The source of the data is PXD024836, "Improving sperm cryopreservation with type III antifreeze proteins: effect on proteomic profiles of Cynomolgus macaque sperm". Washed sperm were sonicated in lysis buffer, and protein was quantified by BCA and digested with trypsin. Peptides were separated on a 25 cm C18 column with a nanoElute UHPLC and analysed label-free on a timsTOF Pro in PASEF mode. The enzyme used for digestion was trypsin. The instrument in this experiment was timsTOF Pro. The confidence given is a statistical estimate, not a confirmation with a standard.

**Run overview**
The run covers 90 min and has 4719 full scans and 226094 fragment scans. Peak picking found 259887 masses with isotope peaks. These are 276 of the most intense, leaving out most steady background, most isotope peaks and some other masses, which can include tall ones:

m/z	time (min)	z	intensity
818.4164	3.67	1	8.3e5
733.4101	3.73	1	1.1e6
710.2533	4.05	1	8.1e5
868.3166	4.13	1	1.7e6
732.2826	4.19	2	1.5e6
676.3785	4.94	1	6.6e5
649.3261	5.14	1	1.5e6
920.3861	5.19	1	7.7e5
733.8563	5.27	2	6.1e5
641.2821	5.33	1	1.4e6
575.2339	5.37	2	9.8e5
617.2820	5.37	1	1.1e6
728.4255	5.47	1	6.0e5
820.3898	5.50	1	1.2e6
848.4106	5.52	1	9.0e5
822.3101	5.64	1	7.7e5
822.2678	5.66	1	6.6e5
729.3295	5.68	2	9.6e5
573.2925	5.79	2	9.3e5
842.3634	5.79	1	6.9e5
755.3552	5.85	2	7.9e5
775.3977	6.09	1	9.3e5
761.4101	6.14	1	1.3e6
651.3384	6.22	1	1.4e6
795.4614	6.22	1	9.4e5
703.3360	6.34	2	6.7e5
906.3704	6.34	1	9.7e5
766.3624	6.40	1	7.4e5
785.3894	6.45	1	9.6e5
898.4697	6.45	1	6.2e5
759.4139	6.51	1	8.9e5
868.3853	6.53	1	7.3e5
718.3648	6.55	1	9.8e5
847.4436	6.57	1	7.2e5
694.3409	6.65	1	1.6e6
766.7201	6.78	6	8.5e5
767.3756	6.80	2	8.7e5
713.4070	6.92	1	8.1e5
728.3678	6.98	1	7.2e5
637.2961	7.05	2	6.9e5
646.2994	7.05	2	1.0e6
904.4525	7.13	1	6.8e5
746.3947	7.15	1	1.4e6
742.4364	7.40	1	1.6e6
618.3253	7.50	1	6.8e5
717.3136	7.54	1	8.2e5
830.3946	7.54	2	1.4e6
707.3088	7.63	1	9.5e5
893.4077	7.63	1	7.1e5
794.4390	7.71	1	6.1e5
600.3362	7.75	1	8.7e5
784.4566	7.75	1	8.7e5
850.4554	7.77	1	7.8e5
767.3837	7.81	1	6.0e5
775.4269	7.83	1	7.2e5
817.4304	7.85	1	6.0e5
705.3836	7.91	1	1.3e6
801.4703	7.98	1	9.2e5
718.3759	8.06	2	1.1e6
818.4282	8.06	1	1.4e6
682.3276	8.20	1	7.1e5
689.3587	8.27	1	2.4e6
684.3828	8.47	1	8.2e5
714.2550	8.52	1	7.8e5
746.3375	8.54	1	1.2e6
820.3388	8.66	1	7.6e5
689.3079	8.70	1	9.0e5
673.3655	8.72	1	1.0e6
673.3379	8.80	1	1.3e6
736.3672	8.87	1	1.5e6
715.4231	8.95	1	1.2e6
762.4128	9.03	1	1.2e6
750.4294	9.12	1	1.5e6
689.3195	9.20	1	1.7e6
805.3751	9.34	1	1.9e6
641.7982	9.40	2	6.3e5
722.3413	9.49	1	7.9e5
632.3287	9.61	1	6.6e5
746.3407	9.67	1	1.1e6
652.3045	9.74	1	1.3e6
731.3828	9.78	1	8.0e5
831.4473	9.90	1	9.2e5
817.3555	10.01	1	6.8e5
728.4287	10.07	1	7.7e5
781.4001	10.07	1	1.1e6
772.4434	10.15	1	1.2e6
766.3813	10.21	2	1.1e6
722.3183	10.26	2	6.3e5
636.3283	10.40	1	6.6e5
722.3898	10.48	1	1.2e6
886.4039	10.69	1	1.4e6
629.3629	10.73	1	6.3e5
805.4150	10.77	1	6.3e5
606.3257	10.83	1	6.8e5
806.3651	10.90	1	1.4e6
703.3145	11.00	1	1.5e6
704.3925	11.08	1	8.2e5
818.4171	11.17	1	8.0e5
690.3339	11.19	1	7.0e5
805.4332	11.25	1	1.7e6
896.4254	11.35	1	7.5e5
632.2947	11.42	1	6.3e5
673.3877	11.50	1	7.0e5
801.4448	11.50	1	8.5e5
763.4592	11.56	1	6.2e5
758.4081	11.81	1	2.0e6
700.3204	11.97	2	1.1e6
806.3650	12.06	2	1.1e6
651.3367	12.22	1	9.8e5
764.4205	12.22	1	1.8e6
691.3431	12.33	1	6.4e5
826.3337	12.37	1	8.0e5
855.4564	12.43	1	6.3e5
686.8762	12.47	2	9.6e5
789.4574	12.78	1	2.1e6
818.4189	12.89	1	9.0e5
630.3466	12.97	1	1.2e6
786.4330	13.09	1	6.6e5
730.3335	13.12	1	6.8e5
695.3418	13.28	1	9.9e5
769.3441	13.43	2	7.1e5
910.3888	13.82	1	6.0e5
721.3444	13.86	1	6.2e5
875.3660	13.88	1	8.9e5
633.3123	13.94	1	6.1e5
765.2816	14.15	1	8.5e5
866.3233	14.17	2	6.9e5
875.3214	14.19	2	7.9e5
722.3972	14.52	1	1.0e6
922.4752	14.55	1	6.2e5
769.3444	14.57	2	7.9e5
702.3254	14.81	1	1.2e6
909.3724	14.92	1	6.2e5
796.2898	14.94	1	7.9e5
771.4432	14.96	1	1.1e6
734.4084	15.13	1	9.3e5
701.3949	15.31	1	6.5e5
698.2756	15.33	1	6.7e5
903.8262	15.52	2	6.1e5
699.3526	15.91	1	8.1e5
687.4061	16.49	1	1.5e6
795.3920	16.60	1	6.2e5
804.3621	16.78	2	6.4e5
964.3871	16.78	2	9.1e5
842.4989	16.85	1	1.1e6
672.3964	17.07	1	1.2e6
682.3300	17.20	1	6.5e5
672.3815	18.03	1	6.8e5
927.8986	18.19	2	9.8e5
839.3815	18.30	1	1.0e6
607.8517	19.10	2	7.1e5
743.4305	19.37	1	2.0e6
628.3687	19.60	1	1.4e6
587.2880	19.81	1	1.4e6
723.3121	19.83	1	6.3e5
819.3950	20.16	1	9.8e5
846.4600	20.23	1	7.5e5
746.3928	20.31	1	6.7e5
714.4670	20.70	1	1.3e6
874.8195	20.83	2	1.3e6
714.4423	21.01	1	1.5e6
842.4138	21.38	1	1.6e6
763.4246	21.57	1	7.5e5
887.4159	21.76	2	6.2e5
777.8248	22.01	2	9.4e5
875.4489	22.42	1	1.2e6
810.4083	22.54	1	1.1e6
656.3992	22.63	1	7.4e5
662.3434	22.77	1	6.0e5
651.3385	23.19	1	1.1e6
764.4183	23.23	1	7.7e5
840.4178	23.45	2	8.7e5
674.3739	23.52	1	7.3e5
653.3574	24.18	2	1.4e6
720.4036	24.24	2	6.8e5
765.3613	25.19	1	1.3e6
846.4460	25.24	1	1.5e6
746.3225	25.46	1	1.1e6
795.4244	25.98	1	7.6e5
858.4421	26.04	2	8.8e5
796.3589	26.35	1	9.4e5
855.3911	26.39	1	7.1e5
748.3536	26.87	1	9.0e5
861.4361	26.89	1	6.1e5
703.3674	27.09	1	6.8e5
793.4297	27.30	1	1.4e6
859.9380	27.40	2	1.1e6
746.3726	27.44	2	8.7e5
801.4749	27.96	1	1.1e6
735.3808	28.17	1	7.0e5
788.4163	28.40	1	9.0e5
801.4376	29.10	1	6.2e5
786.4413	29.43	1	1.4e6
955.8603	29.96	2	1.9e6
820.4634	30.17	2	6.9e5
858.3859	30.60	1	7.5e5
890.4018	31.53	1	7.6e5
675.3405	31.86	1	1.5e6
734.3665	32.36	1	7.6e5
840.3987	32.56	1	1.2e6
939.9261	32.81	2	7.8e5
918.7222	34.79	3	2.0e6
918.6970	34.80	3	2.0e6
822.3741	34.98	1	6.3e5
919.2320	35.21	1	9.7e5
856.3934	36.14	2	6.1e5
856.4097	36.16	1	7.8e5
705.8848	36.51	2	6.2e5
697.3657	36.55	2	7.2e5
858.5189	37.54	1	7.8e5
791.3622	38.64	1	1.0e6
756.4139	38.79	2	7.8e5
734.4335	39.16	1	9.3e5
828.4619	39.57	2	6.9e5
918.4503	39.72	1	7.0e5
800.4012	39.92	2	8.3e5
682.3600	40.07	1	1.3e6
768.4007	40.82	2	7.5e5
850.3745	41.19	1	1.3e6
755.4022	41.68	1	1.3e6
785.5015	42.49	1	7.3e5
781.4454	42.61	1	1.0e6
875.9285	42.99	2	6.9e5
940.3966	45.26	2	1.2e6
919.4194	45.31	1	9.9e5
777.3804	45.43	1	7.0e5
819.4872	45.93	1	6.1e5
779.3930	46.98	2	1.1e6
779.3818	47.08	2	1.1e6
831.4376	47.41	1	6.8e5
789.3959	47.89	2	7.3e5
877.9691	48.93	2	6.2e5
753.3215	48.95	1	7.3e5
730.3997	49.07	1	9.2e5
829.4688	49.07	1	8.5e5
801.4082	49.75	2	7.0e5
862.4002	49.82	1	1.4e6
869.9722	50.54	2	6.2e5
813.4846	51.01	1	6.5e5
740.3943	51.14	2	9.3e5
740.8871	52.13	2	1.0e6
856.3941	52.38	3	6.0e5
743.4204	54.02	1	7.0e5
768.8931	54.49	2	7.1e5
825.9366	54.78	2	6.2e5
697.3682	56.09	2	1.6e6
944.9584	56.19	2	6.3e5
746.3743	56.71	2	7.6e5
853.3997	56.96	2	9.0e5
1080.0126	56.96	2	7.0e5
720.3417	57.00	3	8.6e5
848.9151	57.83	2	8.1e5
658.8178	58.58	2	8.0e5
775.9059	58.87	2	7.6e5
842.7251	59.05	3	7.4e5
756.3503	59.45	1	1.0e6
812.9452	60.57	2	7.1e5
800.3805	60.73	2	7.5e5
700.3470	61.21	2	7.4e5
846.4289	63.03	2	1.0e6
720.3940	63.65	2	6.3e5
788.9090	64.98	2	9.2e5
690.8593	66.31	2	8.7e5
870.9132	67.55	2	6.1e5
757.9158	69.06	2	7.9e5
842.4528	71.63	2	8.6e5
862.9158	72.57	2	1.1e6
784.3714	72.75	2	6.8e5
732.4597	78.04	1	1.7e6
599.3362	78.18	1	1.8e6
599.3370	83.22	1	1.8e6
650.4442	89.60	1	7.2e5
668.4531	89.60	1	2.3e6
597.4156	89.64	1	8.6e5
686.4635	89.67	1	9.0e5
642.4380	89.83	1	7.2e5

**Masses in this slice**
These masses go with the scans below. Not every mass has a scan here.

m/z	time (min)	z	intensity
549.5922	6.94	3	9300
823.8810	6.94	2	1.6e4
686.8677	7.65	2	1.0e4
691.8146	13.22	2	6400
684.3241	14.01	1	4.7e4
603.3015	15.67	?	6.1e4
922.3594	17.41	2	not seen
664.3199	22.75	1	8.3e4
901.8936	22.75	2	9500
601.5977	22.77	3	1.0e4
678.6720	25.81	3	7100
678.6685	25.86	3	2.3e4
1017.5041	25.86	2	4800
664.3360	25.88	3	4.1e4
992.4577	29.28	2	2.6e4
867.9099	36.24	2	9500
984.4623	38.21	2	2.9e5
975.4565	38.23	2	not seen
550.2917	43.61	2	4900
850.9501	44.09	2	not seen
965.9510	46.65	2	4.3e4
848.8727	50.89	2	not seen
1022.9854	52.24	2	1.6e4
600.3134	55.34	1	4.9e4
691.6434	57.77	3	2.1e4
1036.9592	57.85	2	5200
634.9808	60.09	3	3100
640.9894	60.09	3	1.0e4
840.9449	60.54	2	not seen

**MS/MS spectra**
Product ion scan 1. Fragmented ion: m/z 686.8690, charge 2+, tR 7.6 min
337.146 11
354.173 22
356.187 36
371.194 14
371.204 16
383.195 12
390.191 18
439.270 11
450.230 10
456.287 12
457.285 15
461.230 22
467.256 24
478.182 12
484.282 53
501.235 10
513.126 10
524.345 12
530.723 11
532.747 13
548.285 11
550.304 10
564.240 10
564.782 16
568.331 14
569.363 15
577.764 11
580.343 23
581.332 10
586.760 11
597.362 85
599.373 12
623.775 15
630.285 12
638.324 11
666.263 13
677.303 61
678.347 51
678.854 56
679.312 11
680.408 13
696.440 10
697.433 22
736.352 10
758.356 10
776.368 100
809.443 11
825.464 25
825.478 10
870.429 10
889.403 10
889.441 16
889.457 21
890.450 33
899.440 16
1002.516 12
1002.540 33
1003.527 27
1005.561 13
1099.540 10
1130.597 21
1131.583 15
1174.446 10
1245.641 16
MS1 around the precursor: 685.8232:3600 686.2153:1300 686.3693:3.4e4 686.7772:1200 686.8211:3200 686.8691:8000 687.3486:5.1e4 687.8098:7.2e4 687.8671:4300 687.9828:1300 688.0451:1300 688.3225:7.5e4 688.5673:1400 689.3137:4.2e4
Peak labels:
* 390.19 = y3 +ENK
* 461.23 = y4 +A
* 677.30 = y6 +ES
* 776.37 = y7 +V
* 889.46 = y8 +I
* 1002.54 = y9 +L
* 1130.60 = y10 +Q
* 371.20 = b3 +KNQ
* 484.28 = b4 +L
* 597.36 = b5 +I
* 696.44 = b6 +V
* 825.48 = b7 +E
* 758.36 = y7-H2O
* 354.17 = b3-NH3
* 467.26 = b4-NH3
* 580.34 = b5-NH3
* 548.29 = b10-NH3(2+)
* 456.29 = a4
* 678.35 = precursor-NH3(2+)
* 356.19 = internal NQL
* 678.85 = precursor-NH3(2+) isotope
Peptide call: KNQLIVESAENK
Estimated confidence: secure
Could also be: none in contention

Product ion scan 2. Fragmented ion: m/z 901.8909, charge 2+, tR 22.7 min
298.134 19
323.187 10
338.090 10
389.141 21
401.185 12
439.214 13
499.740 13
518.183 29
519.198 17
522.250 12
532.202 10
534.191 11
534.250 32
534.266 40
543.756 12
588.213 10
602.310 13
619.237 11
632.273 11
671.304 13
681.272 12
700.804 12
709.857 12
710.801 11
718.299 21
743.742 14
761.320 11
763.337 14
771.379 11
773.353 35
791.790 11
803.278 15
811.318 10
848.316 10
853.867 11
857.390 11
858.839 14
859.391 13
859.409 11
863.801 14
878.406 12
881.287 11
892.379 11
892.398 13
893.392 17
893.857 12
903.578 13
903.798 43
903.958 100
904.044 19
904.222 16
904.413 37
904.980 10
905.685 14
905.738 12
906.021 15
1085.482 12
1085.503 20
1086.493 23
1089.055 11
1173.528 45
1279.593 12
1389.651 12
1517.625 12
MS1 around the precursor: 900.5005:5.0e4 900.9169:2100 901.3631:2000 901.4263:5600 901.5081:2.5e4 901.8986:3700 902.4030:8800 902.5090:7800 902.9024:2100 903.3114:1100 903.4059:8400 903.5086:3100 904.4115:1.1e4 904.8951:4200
Peak labels:
* 534.27 = y4
* 859.41 = y7 +STH
* 1085.50 = y9 +PE
* 518.18 = b4
* 718.30 = b6 +LS
* 534.25 = y9-H2O(2+)
* 763.34 = y13-H2O(2+)
* 893.39 = precursor-NH3(2+)
Peptide call: VC[+57.0215]EELSPESTHPDFR
Estimated confidence: probable
Could also be: none in contention

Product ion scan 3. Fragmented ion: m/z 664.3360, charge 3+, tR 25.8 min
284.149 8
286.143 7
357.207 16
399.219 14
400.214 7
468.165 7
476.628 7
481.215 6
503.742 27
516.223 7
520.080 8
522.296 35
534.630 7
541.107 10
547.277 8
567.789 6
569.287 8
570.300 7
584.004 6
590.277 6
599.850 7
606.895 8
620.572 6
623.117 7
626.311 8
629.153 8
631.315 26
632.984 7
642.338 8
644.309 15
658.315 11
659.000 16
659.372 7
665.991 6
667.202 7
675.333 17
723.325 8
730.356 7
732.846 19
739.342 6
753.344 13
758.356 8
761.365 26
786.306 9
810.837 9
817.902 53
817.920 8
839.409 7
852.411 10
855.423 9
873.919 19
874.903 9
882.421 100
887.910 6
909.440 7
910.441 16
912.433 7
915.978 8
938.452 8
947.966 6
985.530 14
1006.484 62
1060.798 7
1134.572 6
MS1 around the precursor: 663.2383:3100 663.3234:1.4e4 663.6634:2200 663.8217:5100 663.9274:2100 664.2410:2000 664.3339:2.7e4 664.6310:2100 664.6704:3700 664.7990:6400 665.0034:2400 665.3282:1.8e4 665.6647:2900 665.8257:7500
Peak labels:
* 522.30 = y4
* 852.41 = y7 +NTD
* 909.44 = y8 +G
* 1006.48 = y9 +P
* 503.74 = y9(2+)
* 1134.57 = y10 +K
* 567.79 = y10(2+)
* 675.33 = y12(2+) +TN
* 732.85 = y13(2+) +D
* 761.37 = y14(2+) +G
* 817.90 = y15(2+) +I
* 882.42 = y16(2+) +E
* 631.32 = y17(3+) +K
* 357.21 = b3 +VKE
* 642.34 = b6 +IGD
* 985.53 = b9 +TNK
* 570.30 = b11(2+) +PG
* 873.92 = y16-NH3(2+)
* 839.41 = b8-H2O
Peptide call: VKEIGDTNKPGNTDFSIR
Estimated confidence: secure
Could also be: none in contention

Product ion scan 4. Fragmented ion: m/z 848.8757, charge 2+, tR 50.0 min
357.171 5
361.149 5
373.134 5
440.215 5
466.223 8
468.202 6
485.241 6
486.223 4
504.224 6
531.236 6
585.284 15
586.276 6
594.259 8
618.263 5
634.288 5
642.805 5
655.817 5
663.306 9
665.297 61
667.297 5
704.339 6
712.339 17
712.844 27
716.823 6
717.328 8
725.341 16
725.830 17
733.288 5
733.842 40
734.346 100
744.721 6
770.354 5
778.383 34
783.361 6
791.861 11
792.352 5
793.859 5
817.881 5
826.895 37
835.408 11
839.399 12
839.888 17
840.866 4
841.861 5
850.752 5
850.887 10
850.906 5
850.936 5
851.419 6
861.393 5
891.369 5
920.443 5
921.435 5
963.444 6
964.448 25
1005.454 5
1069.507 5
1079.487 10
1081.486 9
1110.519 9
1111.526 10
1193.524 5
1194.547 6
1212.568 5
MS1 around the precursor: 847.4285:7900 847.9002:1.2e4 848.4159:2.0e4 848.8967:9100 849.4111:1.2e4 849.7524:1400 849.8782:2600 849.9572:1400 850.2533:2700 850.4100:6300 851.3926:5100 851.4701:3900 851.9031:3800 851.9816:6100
Peak labels:
* 594.26 = y5
* 665.30 = y6 +A
* 778.38 = y7 +L
* 964.45 = y8 +W
* 1079.49 = y9 +D
* 1193.52 = y10 +N
* 504.22 = b5
* 618.26 = b6 +N
* 733.29 = b7 +D
* 531.24 = y9-H2O(2+)
* 373.13 = b4-H2O
* 486.22 = b5-H2O
* 839.89 = precursor-H2O(2+)
Peptide call: DSTSLNDWLAC[+57.0215]TSAR
Estimated confidence: probable
Could also be: none in contention

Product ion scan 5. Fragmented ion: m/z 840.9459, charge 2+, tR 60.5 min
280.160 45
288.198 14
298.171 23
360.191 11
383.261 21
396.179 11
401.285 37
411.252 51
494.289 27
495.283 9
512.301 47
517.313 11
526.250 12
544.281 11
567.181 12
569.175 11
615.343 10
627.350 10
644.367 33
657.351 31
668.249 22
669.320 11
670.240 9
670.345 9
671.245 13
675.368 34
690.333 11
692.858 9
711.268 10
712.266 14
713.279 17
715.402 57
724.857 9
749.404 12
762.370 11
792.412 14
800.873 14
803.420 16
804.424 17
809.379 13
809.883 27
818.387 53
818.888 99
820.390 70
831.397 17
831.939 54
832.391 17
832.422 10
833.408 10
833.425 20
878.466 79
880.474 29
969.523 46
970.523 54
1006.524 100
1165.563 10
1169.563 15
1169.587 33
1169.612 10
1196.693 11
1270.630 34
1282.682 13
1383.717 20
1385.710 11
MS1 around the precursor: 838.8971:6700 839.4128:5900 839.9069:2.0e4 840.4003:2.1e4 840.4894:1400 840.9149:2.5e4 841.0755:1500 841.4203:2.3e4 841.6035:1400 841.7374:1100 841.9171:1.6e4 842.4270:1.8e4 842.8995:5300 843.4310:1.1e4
Peak labels:
* 288.20 = y2 +IR
* 401.29 = y3 +L
* 644.37 = y5 +QD
* 715.40 = y6 +A
* 878.47 = y7 +Y
* 1006.52 = y8 +Q
* 1169.59 = y9 +Y
* 1270.63 = y10 +T
* 1383.72 = y11 +L
* 792.41 = y13(2+) +SI
* 298.17 = b3 +PSI
* 411.25 = b4 +L
* 512.30 = b5 +T
* 675.37 = b6 +Y
* 803.42 = b7 +Q
* 1165.56 = b10 +YAQ
* 627.35 = y5-NH3
* 280.16 = b3-H2O
* 494.29 = b5-H2O
* 657.35 = b6-H2O
* 383.26 = a4
* 831.94 = precursor-H2O(2+)
* 832.42 = precursor-NH3(2+)
* 804.42 = b7 isotope
Peptide call: PSILTYQYAQDLIR
Estimated confidence: secure
Could also be: none in contention

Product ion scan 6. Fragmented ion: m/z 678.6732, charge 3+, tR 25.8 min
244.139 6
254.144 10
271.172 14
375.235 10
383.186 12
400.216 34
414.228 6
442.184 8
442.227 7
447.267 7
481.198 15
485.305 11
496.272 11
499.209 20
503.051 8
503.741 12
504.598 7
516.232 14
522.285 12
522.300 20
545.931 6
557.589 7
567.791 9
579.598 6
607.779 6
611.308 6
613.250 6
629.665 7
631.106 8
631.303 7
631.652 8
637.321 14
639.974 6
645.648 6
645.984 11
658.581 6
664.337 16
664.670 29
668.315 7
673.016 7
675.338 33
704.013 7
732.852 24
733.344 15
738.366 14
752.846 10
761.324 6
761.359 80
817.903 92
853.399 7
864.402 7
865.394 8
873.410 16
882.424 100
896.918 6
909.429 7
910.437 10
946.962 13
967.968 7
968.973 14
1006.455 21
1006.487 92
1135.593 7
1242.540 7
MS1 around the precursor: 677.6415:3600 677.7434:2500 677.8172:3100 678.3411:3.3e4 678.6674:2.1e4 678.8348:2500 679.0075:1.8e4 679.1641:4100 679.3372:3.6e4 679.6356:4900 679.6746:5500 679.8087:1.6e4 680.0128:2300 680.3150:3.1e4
Compared with scan 3, this peptide measures about 43.01 Da heavier. The peaks in common include that scan's y9, y9(2+), y10(2+), y12(2+), y13(2+), y14(2+), y15(2+) and y16(2+). Moved by the same mass, divided by the ion's charge: that scan's b3 to 400.22, y17(3+) to 645.65.
Peak labels:
* 375.24 = y3 +SIR
* 522.30 = y4 +F
* 637.32 = y5 +D
* 738.37 = y6 +T
* 909.43 = y8 +GN
* 1006.49 = y9 +P
* 503.74 = y9(2+)
* 567.79 = y10(2+) +K
* 675.34 = y12(2+) +TN
* 732.85 = y13(2+) +D
* 761.36 = y14(2+) +G
* 817.90 = y15(2+) +I
* 882.42 = y16(2+) +E
* 967.97 = y17(2+) +K[+43.0058]
* 645.65 = y17(3+)
* 271.17 = b2 +VK[+43.0058]
* 400.22 = b3 +E
* 752.85 = y14-NH3(2+)
* 873.41 = y16-H2O(2+)
* 254.14 = b2-NH3
* 383.19 = b3-NH3
* 496.27 = b4-NH3
* 668.32 = b6-NH3
* 865.39 = b16-NH3(2+)
* 414.23 = internal K[+43.0058]EI
* 645.98 = y17(3+) isotope
Peptide call: VK[+43.0058]EIGDTNKPGNTDFSIR
Estimated confidence: probable
Could also be: none in contention

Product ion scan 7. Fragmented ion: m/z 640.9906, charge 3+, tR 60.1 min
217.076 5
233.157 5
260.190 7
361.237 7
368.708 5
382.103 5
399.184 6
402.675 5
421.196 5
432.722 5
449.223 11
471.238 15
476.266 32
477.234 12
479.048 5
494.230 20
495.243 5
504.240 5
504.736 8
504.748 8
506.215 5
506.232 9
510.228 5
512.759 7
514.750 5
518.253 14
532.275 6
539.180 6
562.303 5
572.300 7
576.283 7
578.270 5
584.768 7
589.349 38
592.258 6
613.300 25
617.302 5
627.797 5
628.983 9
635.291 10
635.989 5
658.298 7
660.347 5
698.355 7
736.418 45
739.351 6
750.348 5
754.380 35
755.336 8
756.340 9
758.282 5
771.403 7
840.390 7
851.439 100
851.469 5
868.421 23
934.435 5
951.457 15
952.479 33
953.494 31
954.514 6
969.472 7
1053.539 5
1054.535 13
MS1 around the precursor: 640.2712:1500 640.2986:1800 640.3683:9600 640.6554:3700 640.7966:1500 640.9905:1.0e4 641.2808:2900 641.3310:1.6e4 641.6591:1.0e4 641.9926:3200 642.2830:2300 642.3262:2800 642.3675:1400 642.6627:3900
Peak labels:
* 361.24 = y3 +TIK
* 476.27 = y4 +D
* 589.35 = y5 +L
* 736.42 = y6 +F
* 368.71 = y6(2+)
* 851.44 = y7 +D
* 952.48 = y8 +T
* 1053.54 = y9 +T
* 494.23 = b4
* 754.38 = b6 +FL
* 868.42 = b7 +N
* 969.47 = b8 +T
* 951.46 = b8-H2O
* 658.30 = b11-NH3(2+)
Peptide call: LNEHFLNTTDFLDTIK
Estimated confidence: secure
Could also be: none in contention

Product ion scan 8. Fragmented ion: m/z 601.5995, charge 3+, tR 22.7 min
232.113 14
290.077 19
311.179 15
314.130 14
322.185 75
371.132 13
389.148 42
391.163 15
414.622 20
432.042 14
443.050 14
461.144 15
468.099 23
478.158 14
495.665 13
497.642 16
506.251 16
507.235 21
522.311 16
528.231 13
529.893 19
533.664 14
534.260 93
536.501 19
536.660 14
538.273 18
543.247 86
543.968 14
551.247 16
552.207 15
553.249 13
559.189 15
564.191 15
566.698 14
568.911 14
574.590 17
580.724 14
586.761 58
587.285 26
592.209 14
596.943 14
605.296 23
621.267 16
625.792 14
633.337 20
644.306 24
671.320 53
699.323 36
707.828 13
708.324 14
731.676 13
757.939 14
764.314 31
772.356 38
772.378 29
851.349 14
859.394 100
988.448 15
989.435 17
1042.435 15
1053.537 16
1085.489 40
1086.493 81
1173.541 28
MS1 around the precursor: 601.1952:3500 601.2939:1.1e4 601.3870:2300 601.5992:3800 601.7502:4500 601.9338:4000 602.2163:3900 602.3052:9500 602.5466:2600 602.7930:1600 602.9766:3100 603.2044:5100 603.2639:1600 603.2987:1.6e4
The same neutral mass as scan 2, at another charge and at about the same time. Shared peaks include scan 2's y4, y7 and y9.
Peak labels:
* 322.19 = y2 +FR
* 534.26 = y4 +PD
* 671.32 = y5 +H
* 772.38 = y6 +T
* 859.39 = y7 +S
* 988.45 = y8 +E
* 1085.49 = y9 +P
* 543.25 = y9(2+)
* 586.76 = y10(2+) +S
* 707.83 = y12(2+) +EL
* 772.36 = y13(2+) +E
* 389.15 = b3 +VC[+57.0215]E
* 699.32 = y12-NH3(2+)
* 371.13 = b3-H2O
* 232.11 = a2
* 290.08 = internal C[+57.0215]E
* 314.13 = internal SPE
* 708.32 = y12(2+) isotope
Peptide call: VC[+57.0215]EELSPESTHPDFR
Estimated confidence: secure
Could also be: none in contention

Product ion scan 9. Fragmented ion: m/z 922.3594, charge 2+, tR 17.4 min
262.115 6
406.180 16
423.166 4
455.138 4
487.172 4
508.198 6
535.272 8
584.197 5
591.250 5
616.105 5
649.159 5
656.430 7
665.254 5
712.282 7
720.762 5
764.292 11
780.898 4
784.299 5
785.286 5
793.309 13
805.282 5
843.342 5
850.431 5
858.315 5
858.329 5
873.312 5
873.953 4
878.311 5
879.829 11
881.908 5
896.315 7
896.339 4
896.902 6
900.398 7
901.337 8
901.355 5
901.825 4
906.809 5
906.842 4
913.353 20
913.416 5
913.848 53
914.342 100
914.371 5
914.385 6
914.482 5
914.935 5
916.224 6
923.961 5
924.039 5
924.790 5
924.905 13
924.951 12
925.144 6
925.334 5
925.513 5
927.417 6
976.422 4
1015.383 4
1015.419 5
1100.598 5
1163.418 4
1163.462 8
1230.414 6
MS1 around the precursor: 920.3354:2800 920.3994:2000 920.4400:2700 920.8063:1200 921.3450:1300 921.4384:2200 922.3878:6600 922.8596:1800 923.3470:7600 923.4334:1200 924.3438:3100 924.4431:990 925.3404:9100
Peak labels:
* 406.18 = y3 +AC[+57.0215]R
* 764.29 = y6 +NED
* 901.36 = y7 +H
* 1015.38 = y8 +N
* 508.20 = y8(2+)
* 858.33 = y13(2+)
* 423.17 = b3 +QMY
* 784.30 = y12-NH3(2+)
* 913.35 = precursor-H2O(2+)
* 913.85 = precursor-NH3(2+)
* 455.14 = internal MYC[+57.0215]
* 914.34 = precursor-NH3(2+) isotope
Peptide call: QMYC[+57.0215]VFNHNEDAC[+57.0215]R
Estimated confidence: probable
Could also be: none in contention

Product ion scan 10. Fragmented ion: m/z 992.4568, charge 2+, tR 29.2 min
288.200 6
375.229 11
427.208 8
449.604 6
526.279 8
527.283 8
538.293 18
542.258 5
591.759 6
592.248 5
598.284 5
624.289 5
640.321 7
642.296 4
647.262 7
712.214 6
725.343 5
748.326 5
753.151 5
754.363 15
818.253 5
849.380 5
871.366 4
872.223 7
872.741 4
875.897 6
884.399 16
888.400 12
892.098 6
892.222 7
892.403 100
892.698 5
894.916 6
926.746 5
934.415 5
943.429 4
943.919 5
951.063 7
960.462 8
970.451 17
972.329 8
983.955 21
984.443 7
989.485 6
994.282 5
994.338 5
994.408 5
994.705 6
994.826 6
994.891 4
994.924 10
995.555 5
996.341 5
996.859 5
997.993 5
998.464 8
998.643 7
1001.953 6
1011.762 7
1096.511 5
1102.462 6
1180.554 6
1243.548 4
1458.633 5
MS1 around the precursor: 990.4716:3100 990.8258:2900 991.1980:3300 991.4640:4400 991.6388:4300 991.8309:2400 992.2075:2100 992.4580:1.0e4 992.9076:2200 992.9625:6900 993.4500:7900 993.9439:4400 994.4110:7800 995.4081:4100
Peak labels:
* 288.20 = y2 +IR
* 375.23 = y3 +S
* 538.29 = y4 +Y
* 754.36 = y6 +TD
* 1096.51 = y9 +VDQ
* 1243.55 = y10 +M[+15.9949]
* 1458.63 = y12 +NT
* 892.40 = y15(2+) +PVE
* 526.28 = b5
* 640.32 = b6 +N
* 888.40 = b8 +TM[+15.9949]
* 934.42 = y16-NH3(2+)
* 970.45 = b9-NH3
* 960.46 = precursor-CH4SO(2+)
Peptide call: VTPVENTM[+15.9949]VDQTDYSIR
Estimated confidence: secure
Could also be: none in contention

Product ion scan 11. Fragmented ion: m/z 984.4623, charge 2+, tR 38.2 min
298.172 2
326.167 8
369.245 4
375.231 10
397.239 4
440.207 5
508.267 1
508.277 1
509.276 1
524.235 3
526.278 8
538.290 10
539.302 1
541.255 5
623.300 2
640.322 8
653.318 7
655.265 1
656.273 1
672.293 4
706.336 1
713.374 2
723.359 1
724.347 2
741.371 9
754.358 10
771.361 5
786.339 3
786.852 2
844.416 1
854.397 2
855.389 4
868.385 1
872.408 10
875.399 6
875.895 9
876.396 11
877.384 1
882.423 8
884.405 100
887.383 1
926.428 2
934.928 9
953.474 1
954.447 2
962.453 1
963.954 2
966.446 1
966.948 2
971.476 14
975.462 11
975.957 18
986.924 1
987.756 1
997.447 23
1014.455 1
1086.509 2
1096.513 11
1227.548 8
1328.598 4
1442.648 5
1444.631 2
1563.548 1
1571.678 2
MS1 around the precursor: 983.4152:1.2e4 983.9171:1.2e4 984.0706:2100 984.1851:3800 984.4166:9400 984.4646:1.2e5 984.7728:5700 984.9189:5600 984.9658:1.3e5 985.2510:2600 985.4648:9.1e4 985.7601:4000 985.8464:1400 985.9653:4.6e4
Against scan 10, this peptide measures about 15.99 Da lighter. Recurring here: scan 10's b5, b6, y3, y4, y6 and y9. Shifted by that mass, divided by the ion's charge: scan 10's b8 to 872.41, y10 to 1227.55, y12 to 1442.65, y15(2+) to 884.41.
Peak labels:
* 375.23 = y3 +SIR
* 538.29 = y4 +Y
* 653.32 = y5 +D
* 754.36 = y6 +T
* 882.42 = y7 +Q
* 997.45 = y8 +D
* 1096.51 = y9 +V
* 1227.55 = y10 +M
* 1328.60 = y11 +T
* 1442.65 = y12 +N
* 1571.68 = y13 +E
* 786.34 = y13(2+)
* 884.41 = y15(2+) +PV
* 934.93 = y16(2+) +T
* 298.17 = b3 +VTP
* 397.24 = b4 +V
* 526.28 = b5 +E
* 640.32 = b6 +N
* 741.37 = b7 +T
* 872.41 = b8 +M
* 971.48 = b9 +V
* 1086.51 = b10 +D
* 875.40 = y15-H2O(2+)
* 875.90 = y15-NH3(2+)
* 508.28 = b5-H2O
* 623.30 = b6-NH3
* 723.36 = b7-H2O
* 724.35 = b7-NH3
* 854.40 = b8-H2O
* 855.39 = b8-NH3
* 953.47 = b9-H2O
* 954.45 = b9-NH3
* 369.25 = a4
* 713.37 = a7
* 844.42 = a8
* 975.46 = precursor-H2O(2+)
* 975.96 = precursor-NH3(2+)
* 326.17 = internal PVE
* 440.21 = internal PVEN
* 541.26 = internal PVENT
* 672.29 = internal PVENTM
* 876.40 = y15-NH3(2+) isotope
Peptide call: VTPVENTMVDQTDYSIR
Estimated confidence: secure
Could also be: none in contention

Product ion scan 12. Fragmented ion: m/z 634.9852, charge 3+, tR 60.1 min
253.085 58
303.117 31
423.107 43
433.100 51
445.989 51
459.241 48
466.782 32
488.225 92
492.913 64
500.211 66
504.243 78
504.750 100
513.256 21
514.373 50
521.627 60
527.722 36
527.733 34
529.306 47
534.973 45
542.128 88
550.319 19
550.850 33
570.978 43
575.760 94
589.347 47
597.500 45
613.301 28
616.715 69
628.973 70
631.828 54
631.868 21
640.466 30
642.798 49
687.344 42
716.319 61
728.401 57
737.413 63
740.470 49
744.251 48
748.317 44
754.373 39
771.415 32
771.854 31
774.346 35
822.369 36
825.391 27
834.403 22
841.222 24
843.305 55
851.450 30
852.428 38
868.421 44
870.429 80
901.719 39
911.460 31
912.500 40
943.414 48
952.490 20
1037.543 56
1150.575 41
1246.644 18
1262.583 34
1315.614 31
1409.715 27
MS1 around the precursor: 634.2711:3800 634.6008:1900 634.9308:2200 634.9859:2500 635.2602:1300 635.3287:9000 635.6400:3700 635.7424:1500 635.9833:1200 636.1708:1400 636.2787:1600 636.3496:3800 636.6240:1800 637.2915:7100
Peak labels:
* 589.35 = y5
* 851.45 = y7 +DF
* 952.49 = y8 +T
* 631.83 = y11(2+) +LNT[-18.0106]
* 1409.72 = y12 +F
* 754.37 = b6
* 868.42 = b7 +N
* 771.85 = b13(2+)
* 822.37 = b14(2+) +T
* 459.24 = y4-NH3
* 575.76 = b10-NH3(2+)
* 628.97 = precursor-H2O(3+)
Peptide call: LNEHFLNT[-18.0106]TDFLDTIK
Estimated confidence: uncertain
Could also be: none in contention

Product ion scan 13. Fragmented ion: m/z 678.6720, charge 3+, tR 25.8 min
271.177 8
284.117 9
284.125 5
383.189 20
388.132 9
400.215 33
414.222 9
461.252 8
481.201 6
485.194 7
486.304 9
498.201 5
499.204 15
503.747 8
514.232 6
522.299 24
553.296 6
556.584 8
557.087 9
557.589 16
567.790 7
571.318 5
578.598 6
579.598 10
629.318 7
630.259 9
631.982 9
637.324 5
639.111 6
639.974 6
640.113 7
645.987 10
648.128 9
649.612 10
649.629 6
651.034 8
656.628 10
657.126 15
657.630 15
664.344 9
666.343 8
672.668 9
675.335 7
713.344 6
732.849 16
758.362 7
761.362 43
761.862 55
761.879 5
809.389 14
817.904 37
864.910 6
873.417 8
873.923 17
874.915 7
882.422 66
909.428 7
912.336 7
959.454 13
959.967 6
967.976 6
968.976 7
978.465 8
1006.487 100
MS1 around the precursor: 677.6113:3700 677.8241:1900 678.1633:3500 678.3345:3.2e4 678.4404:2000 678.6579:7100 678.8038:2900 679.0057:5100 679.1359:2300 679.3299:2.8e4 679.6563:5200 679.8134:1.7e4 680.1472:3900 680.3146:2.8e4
Same precursor as scan 6 and at about the same time. The peaks in common include scan 6's y9(2+), y10(2+), y12(2+), y13(2+), y14(2+), y15(2+), y16(2+) and y17(2+).
Peak labels:
* 522.30 = y4
* 637.32 = y5 +D
* 909.43 = y8 +GNT
* 1006.49 = y9 +P
* 503.75 = y9(2+)
* 567.79 = y10(2+) +K
* 675.34 = y12(2+) +TN
* 732.85 = y13(2+) +D
* 761.36 = y14(2+) +G
* 817.90 = y15(2+) +I
* 882.42 = y16(2+) +E
* 967.98 = y17(2+) +K[+43.0058]
* 271.18 = b2 +VK[+43.0058]
* 400.22 = b3 +E
* 809.39 = y15-NH3(2+)
* 873.42 = y16-H2O(2+)
* 959.45 = y17-NH3(2+)
* 383.19 = b3-NH3
* 553.30 = b5-NH3
* 864.91 = b16-H2O(2+)
* 672.67 = precursor-H2O(3+)
* 485.19 = internal PGNTD
* 761.86 = y14(2+) isotope
* 873.92 = y16-H2O(2+) isotope
Peptide call: VK[+43.0058]EIGDTNKPGNTDFSIR
Estimated confidence: probable
Could also be: none in contention

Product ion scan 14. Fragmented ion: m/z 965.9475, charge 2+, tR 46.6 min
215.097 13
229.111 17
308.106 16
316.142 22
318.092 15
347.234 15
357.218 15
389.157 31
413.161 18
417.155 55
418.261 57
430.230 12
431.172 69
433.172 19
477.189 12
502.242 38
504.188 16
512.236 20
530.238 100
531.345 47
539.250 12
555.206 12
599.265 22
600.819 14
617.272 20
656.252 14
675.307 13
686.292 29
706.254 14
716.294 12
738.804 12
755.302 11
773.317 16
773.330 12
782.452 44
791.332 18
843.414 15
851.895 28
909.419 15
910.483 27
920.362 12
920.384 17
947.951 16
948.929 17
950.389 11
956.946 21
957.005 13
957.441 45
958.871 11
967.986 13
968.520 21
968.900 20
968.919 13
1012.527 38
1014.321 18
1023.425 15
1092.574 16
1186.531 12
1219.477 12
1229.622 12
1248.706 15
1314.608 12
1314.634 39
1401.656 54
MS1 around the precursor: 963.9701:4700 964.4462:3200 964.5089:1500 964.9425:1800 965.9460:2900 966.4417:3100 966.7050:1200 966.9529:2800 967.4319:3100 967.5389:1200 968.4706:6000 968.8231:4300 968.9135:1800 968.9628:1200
Peak labels:
* 347.23 = y3 +SLK
* 418.26 = y4 +A
* 531.35 = y5 +L
* 910.48 = y8 +ESY
* 1314.63 = y12
* 1401.66 = y13 +S
* 851.90 = y16(2+) +SDV
* 909.42 = y17(2+) +D
* 316.14 = b3 +LDS
* 431.17 = b4 +D
* 530.24 = b5 +V
* 617.27 = b6 +S
* 791.33 = b8 +SS
* 920.38 = b9 +E
* 413.16 = b4-H2O
* 512.24 = b5-H2O
* 599.27 = b6-H2O
* 686.29 = b7-H2O
* 773.33 = b8-H2O
* 1219.48 = b12-H2O
* 956.95 = precursor-H2O(2+)
* 957.44 = precursor-NH3(2+)
* 318.09 = internal DSD
* 417.16 = internal DSDV
Peptide call: LDSDVSSSETESYLASLK
Estimated confidence: secure
Could also be: none in contention

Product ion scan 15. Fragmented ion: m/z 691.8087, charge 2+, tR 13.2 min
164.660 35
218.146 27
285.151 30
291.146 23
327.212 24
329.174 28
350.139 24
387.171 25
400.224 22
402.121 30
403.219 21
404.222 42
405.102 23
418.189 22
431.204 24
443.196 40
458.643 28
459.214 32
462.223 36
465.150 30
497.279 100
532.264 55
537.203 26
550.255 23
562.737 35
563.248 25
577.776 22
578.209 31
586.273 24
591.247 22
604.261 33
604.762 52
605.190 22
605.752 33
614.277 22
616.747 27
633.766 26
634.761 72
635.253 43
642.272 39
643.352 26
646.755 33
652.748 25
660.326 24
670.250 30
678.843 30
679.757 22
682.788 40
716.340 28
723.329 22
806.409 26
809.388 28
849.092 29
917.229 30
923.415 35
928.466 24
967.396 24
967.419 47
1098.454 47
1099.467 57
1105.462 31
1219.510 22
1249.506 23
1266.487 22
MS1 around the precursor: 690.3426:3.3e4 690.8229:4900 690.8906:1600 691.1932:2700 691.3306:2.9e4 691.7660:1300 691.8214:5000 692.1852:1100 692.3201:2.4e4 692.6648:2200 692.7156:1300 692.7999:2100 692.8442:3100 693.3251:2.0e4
Peak labels:
* 218.15 = y2 +AK
* 403.22 = y4 +GQ
* 532.26 = y5 +E
* 660.33 = y6 +Q
* 967.42 = y8 +C[+57.0215]F
* 1098.45 = y9 +M
* 642.27 = y11(2+) +GQ
* 285.15 = b3 +VGQ
* 329.17 = y3-NH3
* 604.76 = y10-H2O(2+)
* 1266.49 = y11-NH3
* 633.77 = y11-NH3(2+)
* 682.79 = precursor-H2O(2+)
* 1099.47 = y9 isotope
Peptide call: VGQMC[+57.0215]FQEGQAK
Estimated confidence: secure
Could also be: none in contention

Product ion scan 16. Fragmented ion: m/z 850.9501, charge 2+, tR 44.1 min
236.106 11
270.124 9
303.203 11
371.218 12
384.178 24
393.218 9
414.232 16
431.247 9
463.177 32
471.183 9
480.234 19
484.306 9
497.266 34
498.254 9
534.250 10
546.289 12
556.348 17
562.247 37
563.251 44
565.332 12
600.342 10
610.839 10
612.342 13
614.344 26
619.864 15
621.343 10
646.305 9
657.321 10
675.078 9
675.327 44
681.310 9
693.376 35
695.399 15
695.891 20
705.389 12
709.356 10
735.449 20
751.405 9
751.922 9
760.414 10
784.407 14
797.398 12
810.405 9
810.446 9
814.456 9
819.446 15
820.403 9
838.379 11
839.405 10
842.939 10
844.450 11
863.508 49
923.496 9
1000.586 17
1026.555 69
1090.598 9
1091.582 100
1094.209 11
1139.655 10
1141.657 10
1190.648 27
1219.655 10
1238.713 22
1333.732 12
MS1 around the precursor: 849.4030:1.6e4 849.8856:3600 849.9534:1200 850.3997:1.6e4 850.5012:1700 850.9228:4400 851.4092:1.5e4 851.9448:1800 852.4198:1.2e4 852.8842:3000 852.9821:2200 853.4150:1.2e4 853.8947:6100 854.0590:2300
Peak labels:
* 565.33 = y5
* 735.45 = y7 +VA
* 863.51 = y9 +GA
* 1026.56 = y10 +Y
* 1139.66 = y11 +I
* 1238.71 = y12 +V
* 619.86 = y12(2+)
* 693.38 = y13(2+) +M[+15.9949]
* 463.18 = b4
* 562.25 = b5 +V
* 675.33 = b6 +I
* 838.38 = b7 +Y
* 498.25 = b5-CH4SO
* 657.32 = b6-H2O
* 820.40 = b7-H2O
* 534.25 = a5
* 393.22 = internal ALHA
Peptide call: TDVM[+15.9949]VIYGAVALHAPK
Estimated confidence: probable
Could also be: none in contention

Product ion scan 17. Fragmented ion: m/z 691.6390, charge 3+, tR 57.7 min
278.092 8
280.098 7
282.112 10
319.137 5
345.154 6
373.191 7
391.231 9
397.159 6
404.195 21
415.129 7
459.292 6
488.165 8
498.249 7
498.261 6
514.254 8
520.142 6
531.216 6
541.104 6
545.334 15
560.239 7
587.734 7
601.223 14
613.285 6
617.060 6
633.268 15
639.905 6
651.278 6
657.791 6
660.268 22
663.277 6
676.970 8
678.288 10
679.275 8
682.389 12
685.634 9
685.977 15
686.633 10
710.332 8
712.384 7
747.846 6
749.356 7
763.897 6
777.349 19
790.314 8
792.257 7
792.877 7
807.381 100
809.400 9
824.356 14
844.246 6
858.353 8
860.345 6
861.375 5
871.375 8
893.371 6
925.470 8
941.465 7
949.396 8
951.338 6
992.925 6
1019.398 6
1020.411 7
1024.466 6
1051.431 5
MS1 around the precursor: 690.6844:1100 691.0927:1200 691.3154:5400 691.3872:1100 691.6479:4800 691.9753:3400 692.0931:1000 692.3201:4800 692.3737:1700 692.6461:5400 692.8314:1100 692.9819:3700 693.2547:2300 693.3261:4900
Peak labels:
* 498.26 = y3 +WHR
* 613.29 = y4 +D
* 710.33 = y5 +P
* 807.38 = y6 +P
* 404.20 = y6(2+)
* 678.29 = b5
* 777.35 = b6 +V
* 949.40 = b8 +DG
* 345.15 = b3-H2O
* 660.27 = b5-H2O
* 1019.40 = b9-NH3
* 749.36 = a6
* 685.63 = precursor-H2O(3+)
* 685.98 = precursor-NH3(3+)
Peptide call: NTFWEVDGSMVPPDWHR
Estimated confidence: probable
Could also be: none in contention

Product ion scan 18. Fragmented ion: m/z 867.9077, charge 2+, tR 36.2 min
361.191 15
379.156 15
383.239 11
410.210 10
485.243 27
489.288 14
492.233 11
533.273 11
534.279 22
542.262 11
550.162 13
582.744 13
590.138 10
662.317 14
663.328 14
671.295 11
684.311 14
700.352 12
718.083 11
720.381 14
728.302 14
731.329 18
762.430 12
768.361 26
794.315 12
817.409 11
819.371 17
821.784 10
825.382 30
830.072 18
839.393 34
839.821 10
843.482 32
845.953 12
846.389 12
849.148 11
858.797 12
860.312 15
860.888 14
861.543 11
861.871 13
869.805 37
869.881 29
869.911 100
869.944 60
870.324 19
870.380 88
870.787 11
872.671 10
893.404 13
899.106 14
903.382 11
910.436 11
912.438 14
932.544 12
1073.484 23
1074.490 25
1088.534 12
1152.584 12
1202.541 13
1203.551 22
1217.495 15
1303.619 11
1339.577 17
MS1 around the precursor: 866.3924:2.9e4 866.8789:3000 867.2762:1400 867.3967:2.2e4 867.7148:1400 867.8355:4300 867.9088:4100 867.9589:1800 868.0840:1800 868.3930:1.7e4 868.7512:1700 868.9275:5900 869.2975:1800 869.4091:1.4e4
Peak labels:
* 485.24 = y3 +YFR
* 671.30 = y5 +AD
* 768.36 = y6 +P
* 839.39 = y7 +A
* 910.44 = y8 +A
* 1073.48 = y9 +Y
* 1202.54 = y10 +E
* 1339.58 = y11 +H
* 819.37 = y14(2+) +GLQ
* 533.27 = b5
* 662.32 = b6 +E
* 825.38 = b7 +Y
* 893.40 = y8-NH3
* 1074.49 = y9 isotope
Peptide call: PGLQHEYAAPADYFR
Estimated confidence: probable
Could also be: none in contention

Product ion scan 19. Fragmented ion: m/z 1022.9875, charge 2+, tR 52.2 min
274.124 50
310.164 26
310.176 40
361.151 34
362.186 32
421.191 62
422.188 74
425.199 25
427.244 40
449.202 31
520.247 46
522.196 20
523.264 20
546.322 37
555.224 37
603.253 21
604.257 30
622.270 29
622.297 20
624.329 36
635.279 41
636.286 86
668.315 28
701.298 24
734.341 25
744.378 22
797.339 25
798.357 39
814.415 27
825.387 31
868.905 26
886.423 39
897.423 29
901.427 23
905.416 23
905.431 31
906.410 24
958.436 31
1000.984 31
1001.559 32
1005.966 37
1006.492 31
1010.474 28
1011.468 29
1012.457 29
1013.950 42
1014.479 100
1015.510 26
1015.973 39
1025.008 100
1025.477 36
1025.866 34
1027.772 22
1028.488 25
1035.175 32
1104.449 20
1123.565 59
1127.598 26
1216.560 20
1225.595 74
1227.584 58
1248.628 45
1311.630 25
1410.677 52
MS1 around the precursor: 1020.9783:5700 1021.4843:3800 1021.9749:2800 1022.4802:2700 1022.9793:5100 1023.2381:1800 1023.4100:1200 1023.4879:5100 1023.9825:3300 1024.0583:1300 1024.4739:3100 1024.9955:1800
Peak labels:
* 310.18 = y2 +YK
* 425.20 = y3 +D
* 668.32 = y5 +DK
* 1010.47 = y8 +NVE
* 1123.57 = y9 +L
* 1311.63 = y11 +ST
* 1410.68 = y12 +V
* 886.42 = y15(2+) +FVD
* 274.12 = b2 +IC[+57.0215]
* 421.19 = b3 +F
* 520.25 = b4 +V
* 635.28 = b5 +D
* 734.34 = b6 +V
* 1248.63 = b11
* 1014.48 = precursor-NH3(2+)
* 522.20 = internal C[+57.0215]FVD
Peptide call: IC[+57.0215]FVDVSTLNVEDKDYK
Estimated confidence: secure
Could also be: none in contention

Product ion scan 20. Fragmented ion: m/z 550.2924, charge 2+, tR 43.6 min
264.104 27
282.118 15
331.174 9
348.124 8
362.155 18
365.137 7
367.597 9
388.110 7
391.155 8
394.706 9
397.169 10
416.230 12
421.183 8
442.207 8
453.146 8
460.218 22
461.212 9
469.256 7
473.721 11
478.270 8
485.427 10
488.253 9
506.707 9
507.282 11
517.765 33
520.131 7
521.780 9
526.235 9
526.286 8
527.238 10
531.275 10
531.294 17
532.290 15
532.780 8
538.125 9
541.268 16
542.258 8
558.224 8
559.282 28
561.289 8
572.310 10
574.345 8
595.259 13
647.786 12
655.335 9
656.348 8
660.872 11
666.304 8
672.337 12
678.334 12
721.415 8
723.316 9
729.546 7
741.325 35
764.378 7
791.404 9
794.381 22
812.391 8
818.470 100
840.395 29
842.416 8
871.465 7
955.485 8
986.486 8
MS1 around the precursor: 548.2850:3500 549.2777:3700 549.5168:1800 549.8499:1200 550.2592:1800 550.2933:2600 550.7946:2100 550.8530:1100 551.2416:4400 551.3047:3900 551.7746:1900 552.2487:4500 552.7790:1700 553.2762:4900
Peak labels:
* 574.35 = y5
* 721.42 = y6 +F
* 818.47 = y7 +P
* 478.27 = y8(2+) +H
* 521.78 = y9(2+) +S
* 282.12 = b3 +GSH
* 526.24 = b5 +PF
* 741.33 = b7 +SQ
* 840.40 = b8 +V
* 469.26 = y8-H2O(2+)
* 264.10 = b3-H2O
* 595.26 = b6-H2O
* 723.32 = b7-H2O
* 362.16 = b7-H2O(2+)
* 460.22 = internal PFSQ
* 559.28 = internal PFSQV
Peptide call: GSHPFSQVLK
Estimated confidence: secure
Could also be: none in contention

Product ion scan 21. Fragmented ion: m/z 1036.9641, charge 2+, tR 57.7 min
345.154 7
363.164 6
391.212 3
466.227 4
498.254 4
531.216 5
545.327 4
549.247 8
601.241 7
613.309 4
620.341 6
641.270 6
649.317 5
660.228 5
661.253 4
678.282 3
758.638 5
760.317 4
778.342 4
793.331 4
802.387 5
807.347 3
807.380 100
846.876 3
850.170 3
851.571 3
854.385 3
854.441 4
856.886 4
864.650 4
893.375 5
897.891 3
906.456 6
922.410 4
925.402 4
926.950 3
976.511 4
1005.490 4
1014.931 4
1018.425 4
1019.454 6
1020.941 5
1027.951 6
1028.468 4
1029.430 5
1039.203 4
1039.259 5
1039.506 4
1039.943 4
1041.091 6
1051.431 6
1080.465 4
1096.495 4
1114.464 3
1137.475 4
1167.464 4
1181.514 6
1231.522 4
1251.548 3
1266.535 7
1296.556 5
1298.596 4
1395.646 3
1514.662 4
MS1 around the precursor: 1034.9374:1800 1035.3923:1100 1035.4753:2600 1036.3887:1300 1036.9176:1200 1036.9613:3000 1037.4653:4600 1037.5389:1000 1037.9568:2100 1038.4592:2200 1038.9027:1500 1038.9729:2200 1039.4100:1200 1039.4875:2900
The same neutral mass as scan 17, in a different charge state and at about the same time. Recurring here: that scan's b5, y3 and y6.
Peak labels:
* 498.25 = y3 +WHR
* 807.38 = y6 +PPD
* 906.46 = y7 +V
* 1296.56 = y11
* 1395.65 = y12 +V
* 363.16 = b3 +NTF
* 549.25 = b4 +W
* 678.28 = b5 +E
* 1167.46 = b10
* 1266.54 = b11 +V
* 846.88 = y14-H2O(2+)
* 345.15 = b3-H2O
* 661.25 = b5-NH3
* 760.32 = b6-NH3
* 1018.43 = b9-H2O
* 1027.95 = precursor-H2O(2+)
* 1028.47 = precursor-NH3(2+)
Peptide call: NTFWEVDGSMVPPDWHR
Estimated confidence: probable
Could also be: none in contention

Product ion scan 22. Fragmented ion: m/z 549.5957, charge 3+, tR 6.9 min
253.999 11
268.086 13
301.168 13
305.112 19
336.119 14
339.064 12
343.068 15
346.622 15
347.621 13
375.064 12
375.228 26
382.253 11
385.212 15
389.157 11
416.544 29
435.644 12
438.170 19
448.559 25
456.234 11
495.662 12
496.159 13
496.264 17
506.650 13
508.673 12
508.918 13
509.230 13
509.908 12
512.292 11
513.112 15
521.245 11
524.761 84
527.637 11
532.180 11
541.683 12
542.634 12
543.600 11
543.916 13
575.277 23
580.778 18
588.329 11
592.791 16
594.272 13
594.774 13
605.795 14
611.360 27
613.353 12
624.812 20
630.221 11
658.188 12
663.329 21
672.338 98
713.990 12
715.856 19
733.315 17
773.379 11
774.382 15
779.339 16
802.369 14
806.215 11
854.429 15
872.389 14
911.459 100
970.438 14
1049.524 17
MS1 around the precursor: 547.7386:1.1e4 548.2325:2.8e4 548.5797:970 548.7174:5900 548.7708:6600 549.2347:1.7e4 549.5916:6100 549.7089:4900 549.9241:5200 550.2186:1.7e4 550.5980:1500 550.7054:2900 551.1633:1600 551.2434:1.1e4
Peak labels:
* 375.23 = y3 +VTR
* 512.29 = y4 +H
* 611.36 = y5 +V
* 854.43 = y7 +QD
* 911.46 = y8 +G
* 456.23 = y8(2+)
* 524.76 = y9(2+) +H
* 575.28 = y10(2+) +T
* 672.34 = y12(2+) +PP
* 448.56 = y12(3+)
* 715.86 = y13(2+) +S
* 773.38 = y14(2+) +D
* 663.33 = y12-H2O(2+)
* 543.60 = precursor-H2O(3+)
* 543.92 = precursor-NH3(3+)
* 438.17 = internal HGQD
* 521.25 = internal PTHGQ
Peptide call: TDSPPTHGQDVHVTR
Estimated confidence: secure
Could also be: none in contention

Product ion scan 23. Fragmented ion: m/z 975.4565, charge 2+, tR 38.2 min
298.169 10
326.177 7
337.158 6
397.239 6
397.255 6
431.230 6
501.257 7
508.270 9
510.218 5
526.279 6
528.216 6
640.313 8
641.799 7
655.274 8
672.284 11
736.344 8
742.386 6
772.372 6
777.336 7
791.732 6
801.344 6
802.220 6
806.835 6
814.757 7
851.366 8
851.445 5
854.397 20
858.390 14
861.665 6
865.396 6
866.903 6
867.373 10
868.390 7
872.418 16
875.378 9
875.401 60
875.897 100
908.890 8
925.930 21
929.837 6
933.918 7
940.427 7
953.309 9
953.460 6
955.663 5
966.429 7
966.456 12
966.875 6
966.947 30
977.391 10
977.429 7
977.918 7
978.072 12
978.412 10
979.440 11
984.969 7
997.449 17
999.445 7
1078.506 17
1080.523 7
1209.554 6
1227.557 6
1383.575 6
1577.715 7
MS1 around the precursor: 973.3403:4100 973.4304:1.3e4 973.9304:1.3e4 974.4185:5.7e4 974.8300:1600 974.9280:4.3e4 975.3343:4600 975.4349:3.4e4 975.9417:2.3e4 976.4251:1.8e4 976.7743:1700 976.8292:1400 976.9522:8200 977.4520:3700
Peak labels: -
Peptide call: no peptide assigned

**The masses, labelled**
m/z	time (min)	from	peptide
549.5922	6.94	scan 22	TDSPPTHGQDVHVTR
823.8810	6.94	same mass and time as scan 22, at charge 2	TDSPPTHGQDVHVTR
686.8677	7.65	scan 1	KNQLIVESAENK
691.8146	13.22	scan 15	VGQMC[+57.0215]FQEGQAK
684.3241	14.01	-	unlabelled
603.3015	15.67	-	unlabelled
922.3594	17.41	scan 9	QMYC[+57.0215]VFNHNEDAC[+57.0215]R
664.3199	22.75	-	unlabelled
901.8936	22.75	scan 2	VC[+57.0215]EELSPESTHPDFR
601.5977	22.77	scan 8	VC[+57.0215]EELSPESTHPDFR
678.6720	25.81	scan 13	VK[+43.0058]EIGDTNKPGNTDFSIR
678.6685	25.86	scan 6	VK[+43.0058]EIGDTNKPGNTDFSIR
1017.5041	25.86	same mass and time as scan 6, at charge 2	VK[+43.0058]EIGDTNKPGNTDFSIR
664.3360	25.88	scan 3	VKEIGDTNKPGNTDFSIR
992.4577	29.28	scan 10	VTPVENTM[+15.9949]VDQTDYSIR
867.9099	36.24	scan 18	PGLQHEYAAPADYFR
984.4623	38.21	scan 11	VTPVENTMVDQTDYSIR
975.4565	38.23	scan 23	unlabelled
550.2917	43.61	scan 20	GSHPFSQVLK
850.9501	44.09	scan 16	TDVM[+15.9949]VIYGAVALHAPK
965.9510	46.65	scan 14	LDSDVSSSETESYLASLK
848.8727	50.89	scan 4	DSTSLNDWLAC[+57.0215]TSAR
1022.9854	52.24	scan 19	IC[+57.0215]FVDVSTLNVEDKDYK
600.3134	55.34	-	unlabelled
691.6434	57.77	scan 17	NTFWEVDGSMVPPDWHR
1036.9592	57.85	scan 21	NTFWEVDGSMVPPDWHR
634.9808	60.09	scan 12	LNEHFLNT[-18.0106]TDFLDTIK (only a guess)
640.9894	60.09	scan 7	LNEHFLNTTDFLDTIK
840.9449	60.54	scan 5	PSILTYQYAQDLIR